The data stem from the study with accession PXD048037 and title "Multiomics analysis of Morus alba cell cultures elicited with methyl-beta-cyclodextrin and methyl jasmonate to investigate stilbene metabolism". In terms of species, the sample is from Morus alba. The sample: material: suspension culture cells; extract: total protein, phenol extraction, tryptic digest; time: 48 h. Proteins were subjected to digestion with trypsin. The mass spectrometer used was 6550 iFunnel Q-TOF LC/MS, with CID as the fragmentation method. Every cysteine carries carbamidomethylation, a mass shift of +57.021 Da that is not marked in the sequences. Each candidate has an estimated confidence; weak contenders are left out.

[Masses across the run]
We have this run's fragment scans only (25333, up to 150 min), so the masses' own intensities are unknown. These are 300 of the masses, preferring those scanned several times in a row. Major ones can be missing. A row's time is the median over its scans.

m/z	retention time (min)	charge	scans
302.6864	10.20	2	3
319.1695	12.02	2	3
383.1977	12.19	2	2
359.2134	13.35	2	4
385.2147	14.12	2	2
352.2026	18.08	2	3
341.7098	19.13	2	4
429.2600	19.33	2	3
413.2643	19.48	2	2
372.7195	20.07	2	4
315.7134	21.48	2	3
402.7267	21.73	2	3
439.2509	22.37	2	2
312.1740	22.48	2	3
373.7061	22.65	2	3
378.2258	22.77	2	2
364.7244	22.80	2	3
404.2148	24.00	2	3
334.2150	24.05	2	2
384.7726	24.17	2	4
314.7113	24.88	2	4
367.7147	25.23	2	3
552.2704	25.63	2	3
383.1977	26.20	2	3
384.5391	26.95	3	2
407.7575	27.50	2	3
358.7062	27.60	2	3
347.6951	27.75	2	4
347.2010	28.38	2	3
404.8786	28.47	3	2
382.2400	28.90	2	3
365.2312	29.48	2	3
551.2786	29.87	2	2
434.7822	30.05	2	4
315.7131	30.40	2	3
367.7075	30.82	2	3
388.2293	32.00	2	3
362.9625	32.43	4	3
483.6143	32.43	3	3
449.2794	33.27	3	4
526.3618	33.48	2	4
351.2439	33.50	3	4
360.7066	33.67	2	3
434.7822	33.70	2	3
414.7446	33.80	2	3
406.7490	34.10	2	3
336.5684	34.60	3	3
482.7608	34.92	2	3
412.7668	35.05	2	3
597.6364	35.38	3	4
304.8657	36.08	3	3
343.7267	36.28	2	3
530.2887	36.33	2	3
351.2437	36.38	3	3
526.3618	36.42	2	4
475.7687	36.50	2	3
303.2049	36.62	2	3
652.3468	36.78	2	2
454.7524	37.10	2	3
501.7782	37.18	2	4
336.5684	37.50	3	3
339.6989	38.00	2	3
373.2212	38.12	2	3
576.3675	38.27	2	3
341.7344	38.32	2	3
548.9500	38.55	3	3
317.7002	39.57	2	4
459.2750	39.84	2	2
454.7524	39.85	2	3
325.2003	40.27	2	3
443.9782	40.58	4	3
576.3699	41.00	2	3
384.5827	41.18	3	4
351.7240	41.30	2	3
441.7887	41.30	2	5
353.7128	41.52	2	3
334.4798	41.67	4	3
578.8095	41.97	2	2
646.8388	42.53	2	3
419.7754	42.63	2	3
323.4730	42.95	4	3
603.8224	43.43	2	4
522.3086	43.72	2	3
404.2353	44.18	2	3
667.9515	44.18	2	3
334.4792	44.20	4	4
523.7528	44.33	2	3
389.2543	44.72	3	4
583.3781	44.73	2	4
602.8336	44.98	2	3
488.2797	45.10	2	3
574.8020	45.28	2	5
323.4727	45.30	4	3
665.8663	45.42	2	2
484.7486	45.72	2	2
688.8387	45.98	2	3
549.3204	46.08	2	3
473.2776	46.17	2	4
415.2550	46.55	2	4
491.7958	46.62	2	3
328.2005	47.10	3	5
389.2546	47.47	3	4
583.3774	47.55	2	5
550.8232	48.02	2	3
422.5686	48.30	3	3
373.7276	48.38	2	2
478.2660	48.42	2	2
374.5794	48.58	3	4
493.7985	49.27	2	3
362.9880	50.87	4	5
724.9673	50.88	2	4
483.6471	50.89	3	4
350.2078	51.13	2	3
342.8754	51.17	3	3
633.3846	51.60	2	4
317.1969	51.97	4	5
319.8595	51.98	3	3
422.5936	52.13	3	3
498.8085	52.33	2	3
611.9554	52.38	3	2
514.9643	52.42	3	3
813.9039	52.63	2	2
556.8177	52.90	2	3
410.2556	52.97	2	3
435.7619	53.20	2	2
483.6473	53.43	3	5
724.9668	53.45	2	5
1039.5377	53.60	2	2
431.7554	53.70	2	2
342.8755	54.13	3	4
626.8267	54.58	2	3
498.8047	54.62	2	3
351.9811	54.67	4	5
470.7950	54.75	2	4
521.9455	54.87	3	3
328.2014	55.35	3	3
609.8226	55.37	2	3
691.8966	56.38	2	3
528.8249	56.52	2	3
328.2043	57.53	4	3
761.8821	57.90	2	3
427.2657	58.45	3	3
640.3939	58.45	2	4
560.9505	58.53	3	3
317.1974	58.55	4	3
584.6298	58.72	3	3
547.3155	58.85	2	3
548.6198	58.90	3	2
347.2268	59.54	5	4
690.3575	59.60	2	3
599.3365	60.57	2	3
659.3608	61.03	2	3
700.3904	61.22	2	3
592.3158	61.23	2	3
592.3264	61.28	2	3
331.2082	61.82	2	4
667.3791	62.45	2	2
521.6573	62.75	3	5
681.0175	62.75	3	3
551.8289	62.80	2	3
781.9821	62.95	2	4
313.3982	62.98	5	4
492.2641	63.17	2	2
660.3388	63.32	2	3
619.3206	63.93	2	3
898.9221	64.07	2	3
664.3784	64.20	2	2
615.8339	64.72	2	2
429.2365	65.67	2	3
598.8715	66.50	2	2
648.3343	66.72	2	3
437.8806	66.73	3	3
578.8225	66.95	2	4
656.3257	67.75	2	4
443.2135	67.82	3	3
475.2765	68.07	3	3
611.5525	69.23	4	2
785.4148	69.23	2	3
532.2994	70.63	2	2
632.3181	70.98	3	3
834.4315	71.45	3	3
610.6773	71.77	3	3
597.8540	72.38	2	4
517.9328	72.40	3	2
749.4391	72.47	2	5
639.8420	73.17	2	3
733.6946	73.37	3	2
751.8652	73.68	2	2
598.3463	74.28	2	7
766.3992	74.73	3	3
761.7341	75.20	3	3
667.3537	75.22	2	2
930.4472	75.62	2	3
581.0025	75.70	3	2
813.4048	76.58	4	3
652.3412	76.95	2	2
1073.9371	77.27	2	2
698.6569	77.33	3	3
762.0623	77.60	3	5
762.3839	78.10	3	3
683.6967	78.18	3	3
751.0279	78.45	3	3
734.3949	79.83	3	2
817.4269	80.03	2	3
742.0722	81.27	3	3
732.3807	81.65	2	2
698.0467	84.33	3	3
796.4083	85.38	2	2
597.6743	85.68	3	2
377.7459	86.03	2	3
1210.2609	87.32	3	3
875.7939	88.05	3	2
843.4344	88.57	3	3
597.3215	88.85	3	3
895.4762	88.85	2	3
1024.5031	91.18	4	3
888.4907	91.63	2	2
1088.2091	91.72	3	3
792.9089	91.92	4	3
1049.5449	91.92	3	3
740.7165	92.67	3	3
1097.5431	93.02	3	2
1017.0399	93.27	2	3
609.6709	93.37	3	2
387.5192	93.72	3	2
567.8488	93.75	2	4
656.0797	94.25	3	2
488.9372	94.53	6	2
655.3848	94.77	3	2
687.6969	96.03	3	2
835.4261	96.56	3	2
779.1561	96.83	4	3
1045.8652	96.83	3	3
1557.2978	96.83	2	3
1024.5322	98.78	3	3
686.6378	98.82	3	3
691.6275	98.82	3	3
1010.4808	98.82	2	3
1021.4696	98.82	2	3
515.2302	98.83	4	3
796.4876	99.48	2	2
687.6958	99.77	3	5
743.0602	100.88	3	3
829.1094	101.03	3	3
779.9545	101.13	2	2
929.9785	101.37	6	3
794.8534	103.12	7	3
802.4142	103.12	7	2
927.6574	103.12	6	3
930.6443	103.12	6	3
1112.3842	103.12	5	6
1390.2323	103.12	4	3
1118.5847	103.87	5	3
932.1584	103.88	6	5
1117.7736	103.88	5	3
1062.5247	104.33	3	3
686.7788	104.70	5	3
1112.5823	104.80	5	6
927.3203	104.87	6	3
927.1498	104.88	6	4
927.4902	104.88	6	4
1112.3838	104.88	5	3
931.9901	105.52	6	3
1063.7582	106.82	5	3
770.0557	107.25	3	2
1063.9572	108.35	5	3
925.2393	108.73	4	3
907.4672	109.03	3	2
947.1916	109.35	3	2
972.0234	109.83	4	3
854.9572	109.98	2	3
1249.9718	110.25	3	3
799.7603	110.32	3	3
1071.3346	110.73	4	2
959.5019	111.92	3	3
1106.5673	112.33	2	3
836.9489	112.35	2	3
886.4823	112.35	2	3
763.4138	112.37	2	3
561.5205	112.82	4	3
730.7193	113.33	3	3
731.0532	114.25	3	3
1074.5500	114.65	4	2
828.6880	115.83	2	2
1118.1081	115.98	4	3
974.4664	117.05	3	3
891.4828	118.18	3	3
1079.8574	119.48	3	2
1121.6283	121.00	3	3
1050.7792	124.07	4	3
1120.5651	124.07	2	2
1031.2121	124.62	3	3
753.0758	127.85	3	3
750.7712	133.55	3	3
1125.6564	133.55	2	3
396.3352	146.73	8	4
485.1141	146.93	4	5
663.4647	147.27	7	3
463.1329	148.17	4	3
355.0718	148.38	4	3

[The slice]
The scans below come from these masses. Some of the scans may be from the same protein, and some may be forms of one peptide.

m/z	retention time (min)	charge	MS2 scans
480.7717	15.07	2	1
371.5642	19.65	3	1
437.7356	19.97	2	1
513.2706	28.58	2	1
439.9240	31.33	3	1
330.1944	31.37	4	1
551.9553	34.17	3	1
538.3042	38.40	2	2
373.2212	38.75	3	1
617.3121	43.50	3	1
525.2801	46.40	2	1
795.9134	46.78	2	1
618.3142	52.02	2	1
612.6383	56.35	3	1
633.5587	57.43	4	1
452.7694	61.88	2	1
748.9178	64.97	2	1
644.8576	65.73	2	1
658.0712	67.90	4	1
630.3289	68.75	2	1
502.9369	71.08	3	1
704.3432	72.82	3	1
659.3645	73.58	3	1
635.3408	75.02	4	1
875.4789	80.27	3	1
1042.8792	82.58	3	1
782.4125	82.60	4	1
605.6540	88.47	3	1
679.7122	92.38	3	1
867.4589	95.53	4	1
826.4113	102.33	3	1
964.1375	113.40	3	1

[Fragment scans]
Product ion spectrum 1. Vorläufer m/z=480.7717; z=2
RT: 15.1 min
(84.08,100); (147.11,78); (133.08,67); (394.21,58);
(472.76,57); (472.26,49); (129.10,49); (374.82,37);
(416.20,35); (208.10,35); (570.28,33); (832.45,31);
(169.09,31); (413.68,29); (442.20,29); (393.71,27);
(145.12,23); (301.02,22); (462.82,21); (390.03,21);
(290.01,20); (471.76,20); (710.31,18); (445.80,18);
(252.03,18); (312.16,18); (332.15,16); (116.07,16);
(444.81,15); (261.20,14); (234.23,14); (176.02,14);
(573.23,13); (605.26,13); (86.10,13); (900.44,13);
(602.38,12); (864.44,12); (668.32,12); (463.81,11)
Fragment annotation: [(86.10, "imm L/I"), (147.11, "y1"), (442.20, "b4-H2O"), (471.76, "precursor-H2O(2+)"), (472.26, "precursor-NH3(2+)"), (472.76, "precursor-NH3(2+)+i"), (602.38, "y6"), (832.45, "y8")]
Top hit: KDDTAAVLK (90%)
Protein: adenylate kinase (L484_002680, W9RSI3, Morus notabilis)

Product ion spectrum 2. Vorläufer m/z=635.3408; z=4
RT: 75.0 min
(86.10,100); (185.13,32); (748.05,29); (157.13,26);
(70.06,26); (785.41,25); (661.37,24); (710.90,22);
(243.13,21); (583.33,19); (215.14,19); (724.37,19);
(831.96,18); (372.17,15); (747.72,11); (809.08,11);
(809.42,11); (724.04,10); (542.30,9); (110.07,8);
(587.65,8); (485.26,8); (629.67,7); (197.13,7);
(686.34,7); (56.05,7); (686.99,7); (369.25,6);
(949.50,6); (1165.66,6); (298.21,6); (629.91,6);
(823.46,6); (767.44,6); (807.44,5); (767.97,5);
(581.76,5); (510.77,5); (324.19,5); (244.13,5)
Fragment annotation: [(70.06, "imm P"), (86.10, "imm L/I"), (110.07, "imm H"), (157.13, "a2"), (185.13, "b2"), (197.13, "PV internal"), (298.21, "b3"), (369.25, "b4"), (510.77, "y10(2+)"), (686.34, "y20(3+)"), (724.04, "y21(3+)"), (724.37, "y21(3+)+i"), (747.72, "y22(3+)"), (785.41, "y23(3+)"), (807.44, "y7"), (809.08, "y24(3+)"), (949.50, "y9")]
Top hit: LALALADEHAVSMPVAAAANEAFKK (90%)
Protein: Putative oxidoreductase (L484_027144, W9S144, Morus notabilis)

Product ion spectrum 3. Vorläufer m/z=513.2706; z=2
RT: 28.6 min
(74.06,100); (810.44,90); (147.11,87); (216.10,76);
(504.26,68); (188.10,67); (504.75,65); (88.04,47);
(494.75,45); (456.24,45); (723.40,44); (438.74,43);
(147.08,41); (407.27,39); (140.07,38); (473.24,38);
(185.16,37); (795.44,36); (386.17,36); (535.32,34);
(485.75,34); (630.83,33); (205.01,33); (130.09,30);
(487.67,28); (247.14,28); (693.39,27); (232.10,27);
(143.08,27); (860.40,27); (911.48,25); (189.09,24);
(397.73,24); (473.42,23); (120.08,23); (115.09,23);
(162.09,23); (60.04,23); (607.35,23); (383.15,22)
Fragment annotation: [(60.04, "imm S"), (74.06, "imm T"), (120.08, "imm F"), (130.09, "y1-NH3"), (147.11, "y1"), (188.10, "a2"), (216.10, "b2"), (386.17, "b4-H2O"), (456.24, "y8(2+)"), (504.26, "precursor-H2O(2+)"), (504.75, "precursor-NH3(2+)"), (535.32, "y4"), (723.40, "y6"), (810.44, "y7"), (911.48, "y8")]
Top hit: NTSTSIFQK (95%)
Protein: Phenylalanine ammonia-lyase (PAL, A0A068CAA9, Morus alba)

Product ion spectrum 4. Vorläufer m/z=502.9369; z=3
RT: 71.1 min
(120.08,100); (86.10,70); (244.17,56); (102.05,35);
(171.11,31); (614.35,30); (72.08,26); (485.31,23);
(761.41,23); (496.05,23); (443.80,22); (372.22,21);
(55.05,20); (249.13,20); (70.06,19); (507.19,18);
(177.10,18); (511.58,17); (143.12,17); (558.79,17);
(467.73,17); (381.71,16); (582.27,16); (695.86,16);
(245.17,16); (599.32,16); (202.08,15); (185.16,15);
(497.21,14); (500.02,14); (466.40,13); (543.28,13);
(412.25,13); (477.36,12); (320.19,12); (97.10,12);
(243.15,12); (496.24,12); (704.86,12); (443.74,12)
Fragment annotation: [(70.06, "imm P"), (72.08, "imm V"), (86.10, "imm L/I"), (120.08, "imm F"), (143.12, "a2"), (171.11, "b2"), (202.08, "NS internal"), (243.15, "y4(2+)"), (244.17, "y2"), (372.22, "y3"), (485.31, "y4"), (599.32, "b7"), (614.35, "y5"), (695.86, "y13-NH3(2+)"), (761.41, "y6")]
Top hit: VAGINSGFFELQPK (99%)
Protein: Phenylalanine ammonia-lyase (PAL, A0A068CAA9, Morus alba)

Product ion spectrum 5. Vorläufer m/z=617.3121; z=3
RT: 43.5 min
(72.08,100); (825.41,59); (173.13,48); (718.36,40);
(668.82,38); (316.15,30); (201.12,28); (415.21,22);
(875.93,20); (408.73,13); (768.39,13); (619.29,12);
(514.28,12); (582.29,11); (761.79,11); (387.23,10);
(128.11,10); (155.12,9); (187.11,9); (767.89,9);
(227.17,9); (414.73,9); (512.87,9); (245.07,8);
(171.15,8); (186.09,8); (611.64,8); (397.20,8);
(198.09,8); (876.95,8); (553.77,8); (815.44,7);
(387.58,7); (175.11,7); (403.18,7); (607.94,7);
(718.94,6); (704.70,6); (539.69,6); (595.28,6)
Fragment annotation: [(72.08, "imm V"), (173.13, "a2"), (201.12, "b2"), (316.15, "b3"), (387.23, "a4"), (397.20, "b4-H2O"), (414.73, "y7(2+)"), (415.21, "b4"), (514.28, "b5"), (553.77, "y9(2+)"), (611.64, "precursor-NH3(3+)"), (619.29, "y10(2+)"), (668.82, "y11(2+)"), (718.36, "y12(2+)"), (767.89, "y13(2+)"), (768.39, "y13(2+)+i"), (825.41, "y14(2+)"), (875.93, "y15(2+)")]
Top hit: VTDVVVMYDQNTGRPR (99%)
Protein: Uncharacterized RNA-binding protein (L484_003718, W9S372, Morus notabilis)

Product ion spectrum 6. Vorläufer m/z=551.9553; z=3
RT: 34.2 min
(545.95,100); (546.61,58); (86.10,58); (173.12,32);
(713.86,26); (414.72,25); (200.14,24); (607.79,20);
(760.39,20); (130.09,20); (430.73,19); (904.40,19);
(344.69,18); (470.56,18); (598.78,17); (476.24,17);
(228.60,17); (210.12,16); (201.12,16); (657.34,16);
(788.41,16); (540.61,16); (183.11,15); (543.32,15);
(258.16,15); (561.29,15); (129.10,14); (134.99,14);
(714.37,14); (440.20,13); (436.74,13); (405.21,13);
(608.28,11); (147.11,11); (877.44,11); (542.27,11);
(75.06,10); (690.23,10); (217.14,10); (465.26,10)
Fragment annotation: [(86.10, "imm L/I"), (129.10, "y1-H2O"), (130.09, "y1-NH3"), (147.11, "y1"), (200.14, "a2"), (344.69, "b6-H2O(2+)"), (545.95, "precursor-H2O(3+)"), (598.78, "y11-H2O(2+)"), (607.79, "y11(2+)"), (713.86, "y13(2+)"), (760.39, "b7-NH3"), (877.44, "y8")]
Top hit: QVLVEHALTNGESEK (45%)
Protein: Phenylalanine ammonia-lyase (PAL, A0A068CAA9, Morus alba), if the peptide is right

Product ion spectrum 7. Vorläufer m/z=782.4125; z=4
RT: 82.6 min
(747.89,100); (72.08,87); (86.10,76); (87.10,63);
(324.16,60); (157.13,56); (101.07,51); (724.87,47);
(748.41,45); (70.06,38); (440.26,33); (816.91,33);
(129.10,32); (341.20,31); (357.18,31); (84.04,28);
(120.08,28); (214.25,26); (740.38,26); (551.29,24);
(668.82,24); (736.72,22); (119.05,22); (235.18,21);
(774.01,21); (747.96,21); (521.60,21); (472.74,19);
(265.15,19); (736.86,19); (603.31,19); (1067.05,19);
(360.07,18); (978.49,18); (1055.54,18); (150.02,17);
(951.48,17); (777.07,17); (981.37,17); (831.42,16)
Fragment annotation: [(70.06, "imm P"), (72.08, "imm V"), (84.04, "imm E-H2O"), (86.10, "imm L/I"), (120.08, "imm F"), (129.10, "y1-H2O"), (157.13, "a2"), (324.16, "PPE internal"), (357.18, "b4"), (603.31, "y5"), (724.87, "b14(2+)"), (747.89, "y13(2+)"), (816.91, "b16(2+)"), (831.42, "y7"), (978.49, "b19(2+)"), (1055.54, "y9-NH3")]
Top hit: LAGDPNLHFVESPALAPPEVQIDLAEQQK (60%)
Protein: a variant or close relative of GTP-binding nuclear protein (L484_025645, W9RXL6, Morus notabilis), if the peptide is right

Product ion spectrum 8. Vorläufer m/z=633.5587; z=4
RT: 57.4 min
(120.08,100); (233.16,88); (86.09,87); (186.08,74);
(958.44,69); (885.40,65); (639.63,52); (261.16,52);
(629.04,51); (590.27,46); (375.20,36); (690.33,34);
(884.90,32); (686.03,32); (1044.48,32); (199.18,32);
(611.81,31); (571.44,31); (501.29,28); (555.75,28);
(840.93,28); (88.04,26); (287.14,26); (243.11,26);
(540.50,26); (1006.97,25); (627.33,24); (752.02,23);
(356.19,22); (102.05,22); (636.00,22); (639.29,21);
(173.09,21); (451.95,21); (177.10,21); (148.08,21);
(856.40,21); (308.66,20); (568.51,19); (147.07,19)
Fragment annotation: [(86.09, "imm L/I"), (102.05, "imm E"), (120.08, "imm F"), (233.16, "a2"), (261.16, "b2"), (356.19, "LNAG internal"), (375.20, "b3"), (590.27, "y16(3+)"), (639.29, "y17(3+)"), (856.40, "y15(2+)"), (884.90, "y16(2+)"), (885.40, "y16(2+)+i"), (958.44, "y17(2+)")]
Top hit: FLNAGIFGNGTESCHTLPHTTTR (60%)
Protein: Phenylalanine ammonia-lyase (PAL, A0A068CAA9, Morus alba), if the peptide is right

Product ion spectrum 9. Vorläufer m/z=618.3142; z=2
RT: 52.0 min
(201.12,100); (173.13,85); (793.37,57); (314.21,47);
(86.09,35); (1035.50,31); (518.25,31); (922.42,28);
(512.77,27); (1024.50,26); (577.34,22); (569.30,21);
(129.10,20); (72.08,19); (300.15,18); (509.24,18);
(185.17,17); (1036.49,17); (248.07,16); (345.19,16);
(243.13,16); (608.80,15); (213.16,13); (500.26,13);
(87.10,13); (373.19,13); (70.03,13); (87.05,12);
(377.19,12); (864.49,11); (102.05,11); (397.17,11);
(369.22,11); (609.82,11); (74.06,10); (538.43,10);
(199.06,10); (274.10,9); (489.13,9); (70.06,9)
Fragment annotation: [(72.08, "imm V"), (86.09, "imm L/I"), (173.13, "a2"), (201.12, "b2"), (243.13, "LE internal"), (314.21, "b3"), (518.25, "y9(2+)"), (793.37, "y7"), (922.42, "y8"), (1035.50, "y9")]
Top hit: SLLEGVEMTEK (90%)
Protein: Mitochondrial pyruvate carrier (L484_012453, W9R8X9, Morus notabilis)

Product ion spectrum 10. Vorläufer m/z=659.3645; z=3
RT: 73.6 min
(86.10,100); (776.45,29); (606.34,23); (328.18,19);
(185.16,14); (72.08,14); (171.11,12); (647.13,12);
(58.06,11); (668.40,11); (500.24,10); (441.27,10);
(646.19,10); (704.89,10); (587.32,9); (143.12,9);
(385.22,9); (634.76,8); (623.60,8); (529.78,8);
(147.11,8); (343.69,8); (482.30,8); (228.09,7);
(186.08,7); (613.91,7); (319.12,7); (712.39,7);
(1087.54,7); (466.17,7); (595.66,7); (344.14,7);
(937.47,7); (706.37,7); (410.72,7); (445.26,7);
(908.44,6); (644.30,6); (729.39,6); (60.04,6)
Fragment annotation: [(72.08, "imm V"), (86.10, "imm L/I"), (147.11, "y1"), (185.16, "a2"), (328.18, "b3"), (441.27, "b4"), (606.34, "y6"), (668.40, "b6"), (776.45, "y8"), (1087.54, "b10")]
Top hit: LVDLQVTCGTLGLSTATVK (90%)
Protein: 2-isopropylmalate synthase (L484_024708, W9R4M5, Morus notabilis)

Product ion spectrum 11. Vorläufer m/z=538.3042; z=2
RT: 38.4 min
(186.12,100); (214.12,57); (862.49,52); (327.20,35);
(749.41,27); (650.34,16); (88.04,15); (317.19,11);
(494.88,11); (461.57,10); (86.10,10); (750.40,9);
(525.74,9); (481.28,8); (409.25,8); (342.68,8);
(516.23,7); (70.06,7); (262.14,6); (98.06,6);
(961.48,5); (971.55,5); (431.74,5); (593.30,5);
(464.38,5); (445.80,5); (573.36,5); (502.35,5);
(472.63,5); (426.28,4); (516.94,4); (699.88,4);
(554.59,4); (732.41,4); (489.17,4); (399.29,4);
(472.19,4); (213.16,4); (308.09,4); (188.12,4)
Fragment annotation: [(86.10, "imm L/I"), (88.04, "imm D"), (186.12, "a2"), (214.12, "b2"), (262.14, "y2"), (327.20, "b3"), (431.74, "y8(2+)"), (481.28, "y9(2+)"), (650.34, "y6"), (749.41, "y7"), (862.49, "y8")]
Top hit: NVIVTISSDK (99%)
Protein: ATP synthase subunit gamma, mitochondrial (L484_007110, W9RZL6, Morus notabilis)

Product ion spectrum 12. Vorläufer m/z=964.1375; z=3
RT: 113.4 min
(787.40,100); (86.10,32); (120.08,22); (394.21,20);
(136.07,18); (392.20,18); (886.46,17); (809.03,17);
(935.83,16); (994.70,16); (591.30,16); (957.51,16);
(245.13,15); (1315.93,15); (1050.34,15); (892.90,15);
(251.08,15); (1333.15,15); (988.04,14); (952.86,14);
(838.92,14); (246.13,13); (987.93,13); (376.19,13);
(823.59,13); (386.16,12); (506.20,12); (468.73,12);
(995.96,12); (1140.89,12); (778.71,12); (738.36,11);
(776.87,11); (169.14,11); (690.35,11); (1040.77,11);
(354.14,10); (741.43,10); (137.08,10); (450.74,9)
Fragment annotation: [(86.10, "imm L/I"), (120.08, "imm F"), (245.13, "b2"), (376.19, "y4"), (392.20, "b3"), (394.21, "y8(2+)"), (591.30, "b5"), (690.35, "y7"), (738.36, "b6"), (787.40, "y8"), (957.51, "y10")]
Top hit: LMFAQFSELVNDFYNNGLPSNLSGGR (90%)
Protein: Phenylalanine ammonia-lyase (PAL, A0A068CAA9, Morus alba)

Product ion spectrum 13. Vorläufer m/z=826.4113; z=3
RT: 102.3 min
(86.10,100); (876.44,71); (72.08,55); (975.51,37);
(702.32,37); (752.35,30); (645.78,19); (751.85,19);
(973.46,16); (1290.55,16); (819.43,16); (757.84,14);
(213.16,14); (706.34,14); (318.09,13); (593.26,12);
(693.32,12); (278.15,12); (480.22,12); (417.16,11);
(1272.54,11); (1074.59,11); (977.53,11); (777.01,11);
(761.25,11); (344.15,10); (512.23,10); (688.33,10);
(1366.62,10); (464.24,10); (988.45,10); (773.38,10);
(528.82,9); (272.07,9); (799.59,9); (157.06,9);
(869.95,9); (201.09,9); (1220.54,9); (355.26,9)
Fragment annotation: [(72.08, "imm V"), (86.10, "imm L/I"), (201.09, "b2"), (213.16, "LV internal"), (278.15, "y2"), (318.09, "SDD internal"), (344.15, "DDL internal"), (417.16, "VSDD internal"), (593.26, "y5"), (645.78, "b12(2+)"), (688.33, "y6-H2O"), (693.32, "b13-H2O(2+)"), (702.32, "b13(2+)"), (706.34, "y6"), (751.85, "b14(2+)"), (819.43, "y7"), (876.44, "y8"), (973.46, "b9"), (975.51, "y9"), (1074.59, "y10"), (1272.54, "b12-H2O"), (1290.55, "b12")]
Top hit: EAMDKGELVSDDLVVGIIDEAMK (90%)
Protein: adenylate kinase (L484_002680, W9RSI3, Morus notabilis)

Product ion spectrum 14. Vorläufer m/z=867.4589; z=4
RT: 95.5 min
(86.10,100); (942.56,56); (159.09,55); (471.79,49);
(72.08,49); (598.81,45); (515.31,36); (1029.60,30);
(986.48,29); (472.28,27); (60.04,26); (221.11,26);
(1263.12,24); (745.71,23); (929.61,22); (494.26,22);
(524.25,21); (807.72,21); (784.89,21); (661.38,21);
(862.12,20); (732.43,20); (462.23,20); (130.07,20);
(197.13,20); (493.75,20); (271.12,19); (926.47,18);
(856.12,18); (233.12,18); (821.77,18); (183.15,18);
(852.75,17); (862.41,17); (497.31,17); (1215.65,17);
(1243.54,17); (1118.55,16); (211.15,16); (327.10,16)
Fragment annotation: [(60.04, "imm S"), (72.08, "imm V"), (86.10, "imm L/I"), (159.09, "imm W"), (471.79, "y10(2+)"), (493.75, "b8(2+)"), (494.26, "b8(2+)+i"), (515.31, "y11(2+)"), (598.81, "b10(2+)"), (661.38, "y7"), (732.43, "y8"), (862.41, "b14(2+)"), (942.56, "y10"), (986.48, "b8"), (1029.60, "y11"), (1215.65, "y12"), (1263.12, "b22(2+)")]
Top hit: HKVESEYLPLYSNYGVGLTTWSPLASGVLTGK (90%)
Protein: Probable voltage-gated potassium channel subunit beta (L484_017907, W9R938, Morus notabilis)

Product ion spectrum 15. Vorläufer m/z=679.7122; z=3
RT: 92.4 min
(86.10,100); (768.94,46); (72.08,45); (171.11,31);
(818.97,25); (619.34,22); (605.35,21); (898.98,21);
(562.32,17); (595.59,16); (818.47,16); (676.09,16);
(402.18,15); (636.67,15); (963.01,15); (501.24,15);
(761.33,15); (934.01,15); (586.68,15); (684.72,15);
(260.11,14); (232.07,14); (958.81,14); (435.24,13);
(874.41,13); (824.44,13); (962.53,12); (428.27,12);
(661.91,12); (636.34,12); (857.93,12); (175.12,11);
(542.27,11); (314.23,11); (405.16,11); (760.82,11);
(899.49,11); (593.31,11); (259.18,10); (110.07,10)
Fragment annotation: [(72.08, "imm V"), (86.10, "imm L/I"), (171.11, "b2"), (232.07, "AC internal"), (402.18, "b4"), (435.24, "y9(2+)"), (562.32, "y6"), (605.35, "y13(2+)"), (619.34, "y7"), (768.94, "y16(2+)"), (818.47, "y17(2+)"), (818.97, "y17(2+)+i"), (934.01, "y19(2+)")]
Top hit: LGACVDVLGGLIHIGIGSSAK (90%)
Protein: Hydrophobic seed protein domain-containing protein (L484_009307, W9QT09, Morus notabilis)

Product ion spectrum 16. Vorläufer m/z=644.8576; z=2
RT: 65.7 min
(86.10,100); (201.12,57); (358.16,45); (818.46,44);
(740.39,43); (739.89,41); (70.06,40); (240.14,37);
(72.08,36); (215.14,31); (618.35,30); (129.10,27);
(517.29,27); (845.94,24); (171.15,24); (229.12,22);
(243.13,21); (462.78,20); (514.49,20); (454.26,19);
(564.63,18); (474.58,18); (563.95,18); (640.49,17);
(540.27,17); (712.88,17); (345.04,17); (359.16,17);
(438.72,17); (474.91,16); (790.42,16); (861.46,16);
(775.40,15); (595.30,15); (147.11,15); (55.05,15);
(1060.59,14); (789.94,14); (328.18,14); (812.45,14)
Fragment annotation: [(86.10, "imm L/I"), (129.10, "y1-H2O"), (147.11, "y1"), (201.12, "a2"), (229.12, "b2"), (358.16, "b3"), (517.29, "y4"), (540.27, "b5-H2O"), (618.35, "y5"), (818.46, "y7"), (1060.59, "y9")]
Top hit: DIELSITELQK (99%)
Protein: ATP synthase subunit gamma, mitochondrial (L484_007110, W9RZL6, Morus notabilis)

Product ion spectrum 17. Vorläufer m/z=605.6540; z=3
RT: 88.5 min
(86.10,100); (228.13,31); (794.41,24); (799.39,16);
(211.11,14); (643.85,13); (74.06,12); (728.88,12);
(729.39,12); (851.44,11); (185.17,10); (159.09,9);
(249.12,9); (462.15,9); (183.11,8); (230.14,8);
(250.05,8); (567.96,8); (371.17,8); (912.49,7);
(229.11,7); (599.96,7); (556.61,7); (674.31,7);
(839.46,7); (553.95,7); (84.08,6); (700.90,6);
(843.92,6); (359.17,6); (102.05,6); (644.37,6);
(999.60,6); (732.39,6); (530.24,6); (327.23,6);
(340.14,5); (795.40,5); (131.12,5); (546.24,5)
Fragment annotation: [(74.06, "y1(2+)"), (86.10, "imm L/I"), (102.05, "imm E"), (211.11, "b2-NH3"), (228.13, "b2"), (359.17, "b3"), (567.96, "y15(3+)"), (599.96, "precursor-NH3(3+)"), (643.85, "y11(2+)"), (728.88, "y13(2+)"), (794.41, "y14(2+)"), (799.39, "y7"), (851.44, "y15(2+)"), (912.49, "y8")]
Top hit: LNMGLNFILSAELDHK (90%)
Protein: Mitochondrial import receptor subunit TOM40-1-like protein (L484_021734, W9RWE4, Morus notabilis)

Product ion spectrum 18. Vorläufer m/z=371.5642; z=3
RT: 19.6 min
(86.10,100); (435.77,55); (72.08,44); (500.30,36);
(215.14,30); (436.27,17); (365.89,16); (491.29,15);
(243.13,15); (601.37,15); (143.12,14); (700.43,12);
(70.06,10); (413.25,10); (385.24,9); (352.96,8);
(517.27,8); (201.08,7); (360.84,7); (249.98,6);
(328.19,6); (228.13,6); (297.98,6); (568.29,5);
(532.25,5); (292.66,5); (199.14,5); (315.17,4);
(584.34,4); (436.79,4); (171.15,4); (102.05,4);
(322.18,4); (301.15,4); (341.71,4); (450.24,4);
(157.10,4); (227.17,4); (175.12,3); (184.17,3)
Fragment annotation: [(70.06, "imm P"), (72.08, "imm V"), (86.10, "imm L/I"), (102.05, "imm E"), (215.14, "a2"), (243.13, "b2"), (341.71, "y6-H2O(2+)"), (365.89, "precursor-NH3(3+)"), (385.24, "a4"), (413.25, "b4"), (435.77, "y8(2+)"), (491.29, "y9-H2O(2+)"), (500.30, "y9(2+)"), (584.34, "y5-NH3"), (601.37, "y5"), (700.43, "y6")]
Top hit: IEAVVQTKPK (65%)
Protein: Probable voltage-gated potassium channel subunit beta (L484_017907, W9R938, Morus notabilis), if the peptide is right

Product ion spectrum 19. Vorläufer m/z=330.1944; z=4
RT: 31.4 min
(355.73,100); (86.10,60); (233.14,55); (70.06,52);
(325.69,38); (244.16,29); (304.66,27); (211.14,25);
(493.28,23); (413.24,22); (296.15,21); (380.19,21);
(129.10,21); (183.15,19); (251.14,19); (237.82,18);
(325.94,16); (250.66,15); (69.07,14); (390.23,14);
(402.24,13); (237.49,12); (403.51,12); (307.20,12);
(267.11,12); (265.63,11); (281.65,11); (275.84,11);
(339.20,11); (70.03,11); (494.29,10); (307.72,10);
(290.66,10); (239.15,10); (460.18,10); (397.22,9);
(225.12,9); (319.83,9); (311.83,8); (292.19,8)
Fragment annotation: [(70.06, "imm P"), (86.10, "imm L/I"), (183.15, "PL-CO internal"), (211.14, "PL internal"), (233.14, "b2-H2O"), (237.49, "y6(3+)"), (244.16, "y2"), (250.66, "y4(2+)"), (251.14, "b2"), (304.66, "b5(2+)"), (307.20, "y5(2+)"), (325.69, "precursor-H2O(4+)"), (325.94, "precursor-NH3(4+)"), (339.20, "PLQ internal"), (355.73, "y6(2+)"), (380.19, "b3"), (413.24, "y7(2+)"), (493.28, "b4")]
Top hit: LHEIDPLQKPK (98%)
Protein: Phenylalanine ammonia-lyase (PAL, A0A068CAA9, Morus alba)

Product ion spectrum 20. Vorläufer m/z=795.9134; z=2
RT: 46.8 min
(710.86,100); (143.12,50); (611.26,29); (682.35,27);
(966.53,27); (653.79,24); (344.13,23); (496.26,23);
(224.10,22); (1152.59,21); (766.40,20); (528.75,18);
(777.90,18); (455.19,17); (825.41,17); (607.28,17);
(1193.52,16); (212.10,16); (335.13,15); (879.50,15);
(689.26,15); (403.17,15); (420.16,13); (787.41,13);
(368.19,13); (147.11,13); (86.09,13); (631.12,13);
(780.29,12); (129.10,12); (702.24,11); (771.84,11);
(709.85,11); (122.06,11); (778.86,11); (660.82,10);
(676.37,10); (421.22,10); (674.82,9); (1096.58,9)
Fragment annotation: [(143.12, "a2"), (147.11, "y1"), (421.22, "b5-H2O"), (496.26, "b6"), (607.28, "b7-H2O"), (682.35, "y13(2+)"), (710.86, "y14(2+)"), (766.40, "y7"), (787.41, "precursor-NH3(2+)"), (825.41, "b9"), (879.50, "y8"), (966.53, "y9"), (1152.59, "y11")]
Top hit: AVGPNGESLTATQAFK (99%)
Protein: Phenylalanine ammonia-lyase (PAL, A0A068CAA9, Morus alba)

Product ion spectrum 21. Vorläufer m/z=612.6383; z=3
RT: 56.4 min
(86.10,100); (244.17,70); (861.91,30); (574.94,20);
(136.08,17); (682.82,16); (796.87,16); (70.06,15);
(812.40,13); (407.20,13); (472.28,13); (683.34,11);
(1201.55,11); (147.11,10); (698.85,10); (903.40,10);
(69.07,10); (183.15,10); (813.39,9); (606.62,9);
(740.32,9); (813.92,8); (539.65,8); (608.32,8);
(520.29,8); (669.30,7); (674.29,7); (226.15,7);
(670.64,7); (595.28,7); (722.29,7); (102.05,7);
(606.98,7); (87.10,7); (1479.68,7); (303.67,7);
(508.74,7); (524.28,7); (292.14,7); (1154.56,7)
Fragment annotation: [(70.06, "imm P"), (86.10, "imm L/I"), (136.08, "imm Y"), (147.11, "y1"), (183.15, "a2"), (244.17, "y2"), (472.28, "y4"), (508.74, "b9(2+)"), (520.29, "b5"), (574.94, "y15(3+)"), (682.82, "b12(2+)"), (683.34, "b6"), (796.87, "b14(2+)"), (812.40, "b7"), (813.39, "y14(2+)"), (861.91, "y15(2+)"), (1201.55, "b11")]
Top hit: IPTAHYEFGANYIDPK (99%)
Protein: Mitochondrial import receptor subunit TOM40-1-like protein (L484_021734, W9RWE4, Morus notabilis)

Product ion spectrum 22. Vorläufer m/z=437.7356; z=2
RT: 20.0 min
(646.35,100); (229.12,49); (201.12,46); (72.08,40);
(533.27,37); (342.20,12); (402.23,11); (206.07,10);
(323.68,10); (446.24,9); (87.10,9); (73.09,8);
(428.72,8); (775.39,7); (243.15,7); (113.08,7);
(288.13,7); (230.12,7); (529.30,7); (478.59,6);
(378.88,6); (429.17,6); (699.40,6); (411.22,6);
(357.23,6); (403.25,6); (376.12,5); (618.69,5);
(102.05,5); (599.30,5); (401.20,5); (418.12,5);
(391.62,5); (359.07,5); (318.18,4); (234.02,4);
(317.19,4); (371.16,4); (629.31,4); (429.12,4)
Fragment annotation: [(72.08, "imm V"), (201.12, "a2"), (229.12, "b2"), (317.19, "y3"), (323.68, "y6(2+)"), (342.20, "b3"), (401.20, "LSEA internal"), (411.22, "b4-H2O"), (428.72, "precursor-H2O(2+)"), (446.24, "y4"), (533.27, "y5"), (629.31, "b6"), (646.35, "y6"), (775.39, "y7")]
Top hit: VELSEAAR (99%)
Protein: Phenylalanine ammonia-lyase (PAL, A0A068CAA9, Morus alba)

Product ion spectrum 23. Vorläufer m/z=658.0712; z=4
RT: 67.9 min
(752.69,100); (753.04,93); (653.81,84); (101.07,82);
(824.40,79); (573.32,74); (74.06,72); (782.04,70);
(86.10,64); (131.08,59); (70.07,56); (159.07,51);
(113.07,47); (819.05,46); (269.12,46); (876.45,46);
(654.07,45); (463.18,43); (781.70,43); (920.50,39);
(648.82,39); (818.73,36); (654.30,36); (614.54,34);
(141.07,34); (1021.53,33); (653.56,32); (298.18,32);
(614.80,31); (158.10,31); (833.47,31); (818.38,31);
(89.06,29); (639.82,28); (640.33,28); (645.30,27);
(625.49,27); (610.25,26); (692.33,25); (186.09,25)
Fragment annotation: [(70.07, "imm P"), (74.06, "imm T"), (86.10, "imm L/I"), (131.08, "a2"), (141.07, "b2-H2O"), (159.07, "b2"), (269.12, "b3-H2O"), (653.56, "precursor-H2O(4+)"), (653.81, "precursor-H2O(4+)+i"), (654.07, "precursor-H2O(4+)+2i"), (692.33, "y6"), (752.69, "y19(3+)"), (781.70, "y20(3+)"), (782.04, "y20(3+)+i"), (819.05, "b22(3+)"), (876.45, "y8")]
Top hit: GTQSPIIKDENCLCHLATGDMLR (90%)
Protein: adenylate kinase (L484_002680, W9RSI3, Morus notabilis)

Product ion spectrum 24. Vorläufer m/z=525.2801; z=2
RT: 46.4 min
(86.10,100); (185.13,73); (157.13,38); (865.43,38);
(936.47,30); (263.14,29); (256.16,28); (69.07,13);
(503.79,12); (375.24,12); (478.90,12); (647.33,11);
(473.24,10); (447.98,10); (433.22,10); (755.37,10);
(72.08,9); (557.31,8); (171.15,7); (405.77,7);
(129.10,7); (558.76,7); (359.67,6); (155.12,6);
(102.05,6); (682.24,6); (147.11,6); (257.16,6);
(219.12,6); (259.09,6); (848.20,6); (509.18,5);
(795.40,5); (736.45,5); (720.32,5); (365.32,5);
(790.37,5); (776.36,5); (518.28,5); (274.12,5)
Fragment annotation: [(86.10, "imm L/I"), (147.11, "y1"), (157.13, "a2"), (185.13, "b2"), (256.16, "b3"), (259.09, "EE internal"), (433.22, "y7(2+)"), (518.28, "y4"), (647.33, "y5"), (790.37, "b7"), (865.43, "y7"), (936.47, "y8")]
Top hit: IAAFEEELK (99%)
Protein: Phenylalanine ammonia-lyase (PAL, A0A068CAA9, Morus alba)

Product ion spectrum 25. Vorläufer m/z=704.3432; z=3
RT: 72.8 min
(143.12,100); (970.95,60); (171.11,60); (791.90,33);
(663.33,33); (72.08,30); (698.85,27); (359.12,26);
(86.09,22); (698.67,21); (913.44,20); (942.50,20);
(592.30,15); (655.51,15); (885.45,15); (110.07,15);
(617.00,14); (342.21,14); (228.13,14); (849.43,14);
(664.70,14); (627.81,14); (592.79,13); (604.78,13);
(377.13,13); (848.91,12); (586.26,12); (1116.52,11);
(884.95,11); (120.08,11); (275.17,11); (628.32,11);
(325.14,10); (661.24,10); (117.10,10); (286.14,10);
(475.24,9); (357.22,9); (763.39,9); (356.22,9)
Fragment annotation: [(110.07, "imm H"), (143.12, "a2"), (171.11, "b2"), (286.14, "b3"), (592.30, "y10(2+)"), (627.81, "y11(2+)"), (663.33, "y12(2+)"), (698.67, "precursor-NH3(3+)"), (698.85, "y13(2+)"), (791.90, "y14(2+)"), (848.91, "y15(2+)"), (913.44, "y16(2+)"), (970.95, "y17(2+)")]
Top hit: GIDENWAAALEHNPEAFAR (90%)
Protein: DNA damage-inducible protein 1 (L484_023749, W9RCT4, Morus notabilis)

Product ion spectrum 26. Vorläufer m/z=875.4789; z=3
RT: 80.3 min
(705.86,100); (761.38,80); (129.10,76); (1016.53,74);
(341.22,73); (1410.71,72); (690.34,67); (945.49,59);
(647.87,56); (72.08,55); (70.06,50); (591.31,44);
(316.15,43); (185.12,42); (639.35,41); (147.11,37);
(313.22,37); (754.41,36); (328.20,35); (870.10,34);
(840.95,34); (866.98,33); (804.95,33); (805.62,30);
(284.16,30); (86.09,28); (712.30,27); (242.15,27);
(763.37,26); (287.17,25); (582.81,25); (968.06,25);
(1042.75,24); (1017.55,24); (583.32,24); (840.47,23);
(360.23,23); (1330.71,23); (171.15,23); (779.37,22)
Fragment annotation: [(70.06, "imm P"), (72.08, "imm V"), (86.09, "imm L/I"), (129.10, "y1-H2O"), (147.11, "y1"), (360.23, "y4"), (582.81, "b12-NH3(2+)"), (639.35, "b13-NH3(2+)"), (647.87, "b13(2+)"), (690.34, "y7"), (761.38, "y8"), (804.95, "b16(2+)"), (840.47, "b17(2+)"), (866.98, "b18-H2O(2+)"), (945.49, "y10"), (968.06, "b20(2+)"), (1016.53, "y11"), (1330.71, "y14")]
Top hit: KPAVNLGGETLTISQVAAIASQDGGVK (90%)
Protein: Phenylalanine ammonia-lyase (PAL, A0A068CAA9, Morus alba)

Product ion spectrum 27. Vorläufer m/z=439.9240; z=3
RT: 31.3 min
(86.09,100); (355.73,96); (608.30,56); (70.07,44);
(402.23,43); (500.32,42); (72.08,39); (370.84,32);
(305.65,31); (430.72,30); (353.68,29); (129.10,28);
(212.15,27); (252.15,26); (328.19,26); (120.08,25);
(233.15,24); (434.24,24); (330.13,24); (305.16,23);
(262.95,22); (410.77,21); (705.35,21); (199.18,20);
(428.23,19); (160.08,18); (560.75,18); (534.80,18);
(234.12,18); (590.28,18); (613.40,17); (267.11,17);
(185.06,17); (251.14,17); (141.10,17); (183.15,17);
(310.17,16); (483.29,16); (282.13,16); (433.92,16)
Fragment annotation: [(70.07, "imm P"), (86.09, "imm L/I"), (251.14, "b2"), (355.73, "y6(2+)"), (433.92, "precursor-H2O(3+)"), (434.24, "precursor-NH3(3+)"), (483.29, "y4-NH3"), (500.32, "y4"), (590.28, "b5-H2O"), (608.30, "b5"), (613.40, "y5"), (705.35, "b6")]
Top hit: LHEIDPLQKPK (90%)
Protein: Phenylalanine ammonia-lyase (PAL, A0A068CAA9, Morus alba)

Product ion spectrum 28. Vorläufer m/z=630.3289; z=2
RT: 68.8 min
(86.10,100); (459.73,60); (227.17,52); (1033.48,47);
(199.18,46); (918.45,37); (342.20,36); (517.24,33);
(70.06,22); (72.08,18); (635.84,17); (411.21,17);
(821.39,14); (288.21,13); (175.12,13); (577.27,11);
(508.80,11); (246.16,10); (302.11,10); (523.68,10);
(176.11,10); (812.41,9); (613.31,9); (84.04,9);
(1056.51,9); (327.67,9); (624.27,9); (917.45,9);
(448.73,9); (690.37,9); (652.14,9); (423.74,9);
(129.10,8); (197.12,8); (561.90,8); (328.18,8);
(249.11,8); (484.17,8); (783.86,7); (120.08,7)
Fragment annotation: [(70.06, "imm P"), (86.10, "imm L/I"), (175.12, "y1"), (199.18, "a2"), (227.17, "b2"), (288.21, "y2"), (342.20, "b3"), (411.21, "y6(2+)"), (459.73, "y7(2+)"), (517.24, "y8(2+)"), (577.27, "y4"), (690.37, "y5"), (812.41, "b7"), (821.39, "y6"), (918.45, "y7"), (1033.48, "y8")]
Top hit: LIDPMLECLR (99%)
Protein: Phenylalanine ammonia-lyase (PAL, A0A068CAA9, Morus alba)

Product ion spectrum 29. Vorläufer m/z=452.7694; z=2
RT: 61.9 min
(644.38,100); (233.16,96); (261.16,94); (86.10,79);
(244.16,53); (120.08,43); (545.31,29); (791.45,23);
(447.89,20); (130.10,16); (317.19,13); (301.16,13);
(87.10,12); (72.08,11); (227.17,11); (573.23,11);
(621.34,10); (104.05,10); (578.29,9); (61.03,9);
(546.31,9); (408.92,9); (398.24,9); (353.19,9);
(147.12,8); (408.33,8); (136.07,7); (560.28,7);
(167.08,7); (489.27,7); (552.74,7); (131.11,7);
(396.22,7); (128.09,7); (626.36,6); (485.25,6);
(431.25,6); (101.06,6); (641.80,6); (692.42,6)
Fragment annotation: [(72.08, "imm V"), (86.10, "imm L/I"), (120.08, "imm F"), (233.16, "a2"), (244.16, "y2"), (261.16, "b2"), (396.22, "y7(2+)"), (545.31, "y5"), (644.38, "y6"), (791.45, "y7")]
Top hit: LFVGMLPK (90%)
Protein: CUGBP Elav-like family member 5 (L484_020442, W9SZM7, Morus notabilis)

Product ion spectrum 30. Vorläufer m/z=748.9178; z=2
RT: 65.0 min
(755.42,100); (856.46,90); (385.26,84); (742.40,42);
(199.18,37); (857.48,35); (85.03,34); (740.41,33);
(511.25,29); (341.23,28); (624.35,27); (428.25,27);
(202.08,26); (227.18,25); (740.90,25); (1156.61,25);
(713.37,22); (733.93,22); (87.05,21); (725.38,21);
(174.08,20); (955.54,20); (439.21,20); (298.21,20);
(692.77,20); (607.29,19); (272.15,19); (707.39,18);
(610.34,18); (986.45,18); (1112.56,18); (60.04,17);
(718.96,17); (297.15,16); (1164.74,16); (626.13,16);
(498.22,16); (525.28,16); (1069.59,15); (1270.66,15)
Fragment annotation: [(60.04, "imm S"), (87.05, "imm N"), (199.18, "a2"), (227.18, "b2"), (385.26, "y3"), (428.25, "b4"), (725.38, "b7-NH3"), (740.41, "precursor-NH3(2+)"), (742.40, "b7"), (755.42, "y6"), (856.46, "y7"), (955.54, "y8"), (1069.59, "y9"), (1112.56, "b10"), (1156.61, "y10"), (1270.66, "y11")]
Top hit: LLNSNVTPCLPLR (99%)
Protein: a variant or close relative of Phenylalanine ammonia-lyase (PAL, A0A068CAA9, Morus alba)

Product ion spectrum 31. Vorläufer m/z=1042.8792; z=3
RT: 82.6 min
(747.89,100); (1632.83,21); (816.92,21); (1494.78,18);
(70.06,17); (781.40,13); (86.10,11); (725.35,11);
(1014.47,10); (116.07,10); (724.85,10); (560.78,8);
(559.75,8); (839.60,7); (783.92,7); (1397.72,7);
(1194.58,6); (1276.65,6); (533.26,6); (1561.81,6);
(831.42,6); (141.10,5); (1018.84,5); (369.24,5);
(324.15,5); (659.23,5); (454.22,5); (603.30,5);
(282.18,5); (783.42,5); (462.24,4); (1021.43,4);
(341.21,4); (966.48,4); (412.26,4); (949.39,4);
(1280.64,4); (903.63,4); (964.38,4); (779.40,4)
Fragment annotation: [(70.06, "imm P"), (86.10, "imm L/I"), (282.18, "PAL internal"), (603.30, "y5"), (747.89, "y13(2+)"), (781.40, "b15(2+)"), (783.42, "y14(2+)"), (783.92, "y14(2+)+i"), (816.92, "b16(2+)"), (831.42, "y7"), (1280.64, "b12"), (1397.72, "y12"), (1494.78, "y13"), (1561.81, "b15"), (1632.83, "b16")]
Top hit: LAGDPNLHFVESPALAPPEVQIDLAEQQK (60%)
Protein: a variant or close relative of GTP-binding nuclear protein (L484_025645, W9RXL6, Morus notabilis), if the peptide is right

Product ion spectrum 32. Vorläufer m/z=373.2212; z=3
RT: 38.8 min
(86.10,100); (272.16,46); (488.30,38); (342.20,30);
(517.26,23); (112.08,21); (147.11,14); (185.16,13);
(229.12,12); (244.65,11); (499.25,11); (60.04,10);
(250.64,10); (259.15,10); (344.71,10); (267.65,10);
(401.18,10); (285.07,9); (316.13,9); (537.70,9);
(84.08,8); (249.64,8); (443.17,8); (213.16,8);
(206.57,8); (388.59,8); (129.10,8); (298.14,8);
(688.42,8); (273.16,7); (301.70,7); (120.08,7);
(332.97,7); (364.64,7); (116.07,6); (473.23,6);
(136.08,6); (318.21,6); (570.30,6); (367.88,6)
Fragment annotation: [(60.04, "imm S"), (84.08, "imm K-NH3"), (86.10, "imm L/I"), (129.10, "y1-H2O"), (147.11, "y1"), (244.65, "y4(2+)"), (273.16, "y7(3+)"), (342.20, "IDI internal"), (344.71, "y6(2+)"), (488.30, "y4"), (499.25, "b5-H2O"), (517.26, "b5"), (688.42, "y6")]
Top hit: KTAESIDILK (90%)
Protein: Phenylalanine ammonia-lyase (PAL, A0A068CAA9, Morus alba)

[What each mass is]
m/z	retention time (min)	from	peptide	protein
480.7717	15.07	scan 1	KDDTAAVLK	adenylate kinase (W9RSI3)
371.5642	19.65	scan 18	IEAVVQTKPK (uncertain)	Probable voltage-gated potassium channel subunit beta (W9R938), if the peptide is right
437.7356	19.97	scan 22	VELSEAAR	PAL
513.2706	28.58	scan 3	NTSTSIFQK	PAL
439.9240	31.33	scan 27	LHEIDPLQKPK	PAL
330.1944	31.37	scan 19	LHEIDPLQKPK	PAL
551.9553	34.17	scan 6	QVLVEHALTNGESEK (only a guess)	PAL, if the peptide is right
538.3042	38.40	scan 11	NVIVTISSDK	ATP synthase subunit gamma, mitochondrial (W9RZL6)
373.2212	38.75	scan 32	KTAESIDILK	PAL
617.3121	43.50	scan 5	VTDVVVMYDQNTGRPR	Uncharacterized RNA-binding protein (W9S372)
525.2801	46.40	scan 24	IAAFEEELK	PAL
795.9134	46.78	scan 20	AVGPNGESLTATQAFK	PAL
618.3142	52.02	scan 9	SLLEGVEMTEK	Mitochondrial pyruvate carrier (W9R8X9)
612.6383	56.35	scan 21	IPTAHYEFGANYIDPK	Mitochondrial import receptor subunit TOM40-1-like protein (W9RWE4)
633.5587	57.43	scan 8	FLNAGIFGNGTESCHTLPHTTTR (uncertain)	PAL, if the peptide is right
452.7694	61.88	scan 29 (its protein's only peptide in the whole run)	LFVGMLPK	CUGBP Elav-like family member 5 (W9SZM7) (rests on one peptide)
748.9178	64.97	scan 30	LLNSNVTPCLPLR	a variant or close relative of PAL
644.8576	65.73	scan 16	DIELSITELQK	ATP synthase subunit gamma, mitochondrial (W9RZL6)
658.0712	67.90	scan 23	GTQSPIIKDENCLCHLATGDMLR	adenylate kinase (W9RSI3)
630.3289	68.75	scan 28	LIDPMLECLR	PAL
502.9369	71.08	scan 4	VAGINSGFFELQPK	PAL
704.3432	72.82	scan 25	GIDENWAAALEHNPEAFAR	DNA damage-inducible protein 1 (W9RCT4)
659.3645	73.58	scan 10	LVDLQVTCGTLGLSTATVK	2-isopropylmalate synthase (W9R4M5)
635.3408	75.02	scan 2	LALALADEHAVSMPVAAAANEAFKK	Putative oxidoreductase (W9S144)
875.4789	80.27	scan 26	KPAVNLGGETLTISQVAAIASQDGGVK	PAL
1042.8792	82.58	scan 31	LAGDPNLHFVESPALAPPEVQIDLAEQQK (uncertain)	a variant or close relative of GTP-binding nuclear protein (W9RXL6), if the peptide is right
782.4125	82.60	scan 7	LAGDPNLHFVESPALAPPEVQIDLAEQQK (uncertain)	a variant or close relative of GTP-binding nuclear protein (W9RXL6), if the peptide is right
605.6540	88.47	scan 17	LNMGLNFILSAELDHK	Mitochondrial import receptor subunit TOM40-1-like protein (W9RWE4)
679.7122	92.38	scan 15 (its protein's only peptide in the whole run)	LGACVDVLGGLIHIGIGSSAK	Hydrophobic seed protein domain-containing protein (W9QT09) (rests on one peptide)
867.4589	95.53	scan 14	HKVESEYLPLYSNYGVGLTTWSPLASGVLTGK	Probable voltage-gated potassium channel subunit beta (W9R938)
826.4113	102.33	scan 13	EAMDKGELVSDDLVVGIIDEAMK	adenylate kinase (W9RSI3)
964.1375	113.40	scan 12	LMFAQFSELVNDFYNNGLPSNLSGGR	PAL

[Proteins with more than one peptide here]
- Scans 1, 13 and 23: 3 peptides of adenylate kinase (L484_002680, W9RSI3, Morus notabilis). These scans cover residues 41-63, 78-100 and 188-196 of its 241 residues.
- Scans 3, 4, 12, 19, 20, 22, 24, 26, 27, 28, 30 and 32: 11 peptides of Phenylalanine ammonia-lyase (PAL, A0A068CAA9, Morus alba) or of its close relatives. Scans 6 and 8 may belong here too.
- Scans 11 and 16: 2 peptides of ATP synthase subunit gamma, mitochondrial (L484_007110, W9RZL6, Morus notabilis). These scans cover residues 108-117 and 165-175 of its 326 residues.
- Scans 17 and 21: 2 peptides of Mitochondrial import receptor subunit TOM40-1-like protein (L484_021734, W9RWE4, Morus notabilis). These scans cover residues 84-99 and 276-291 of its 305 residues.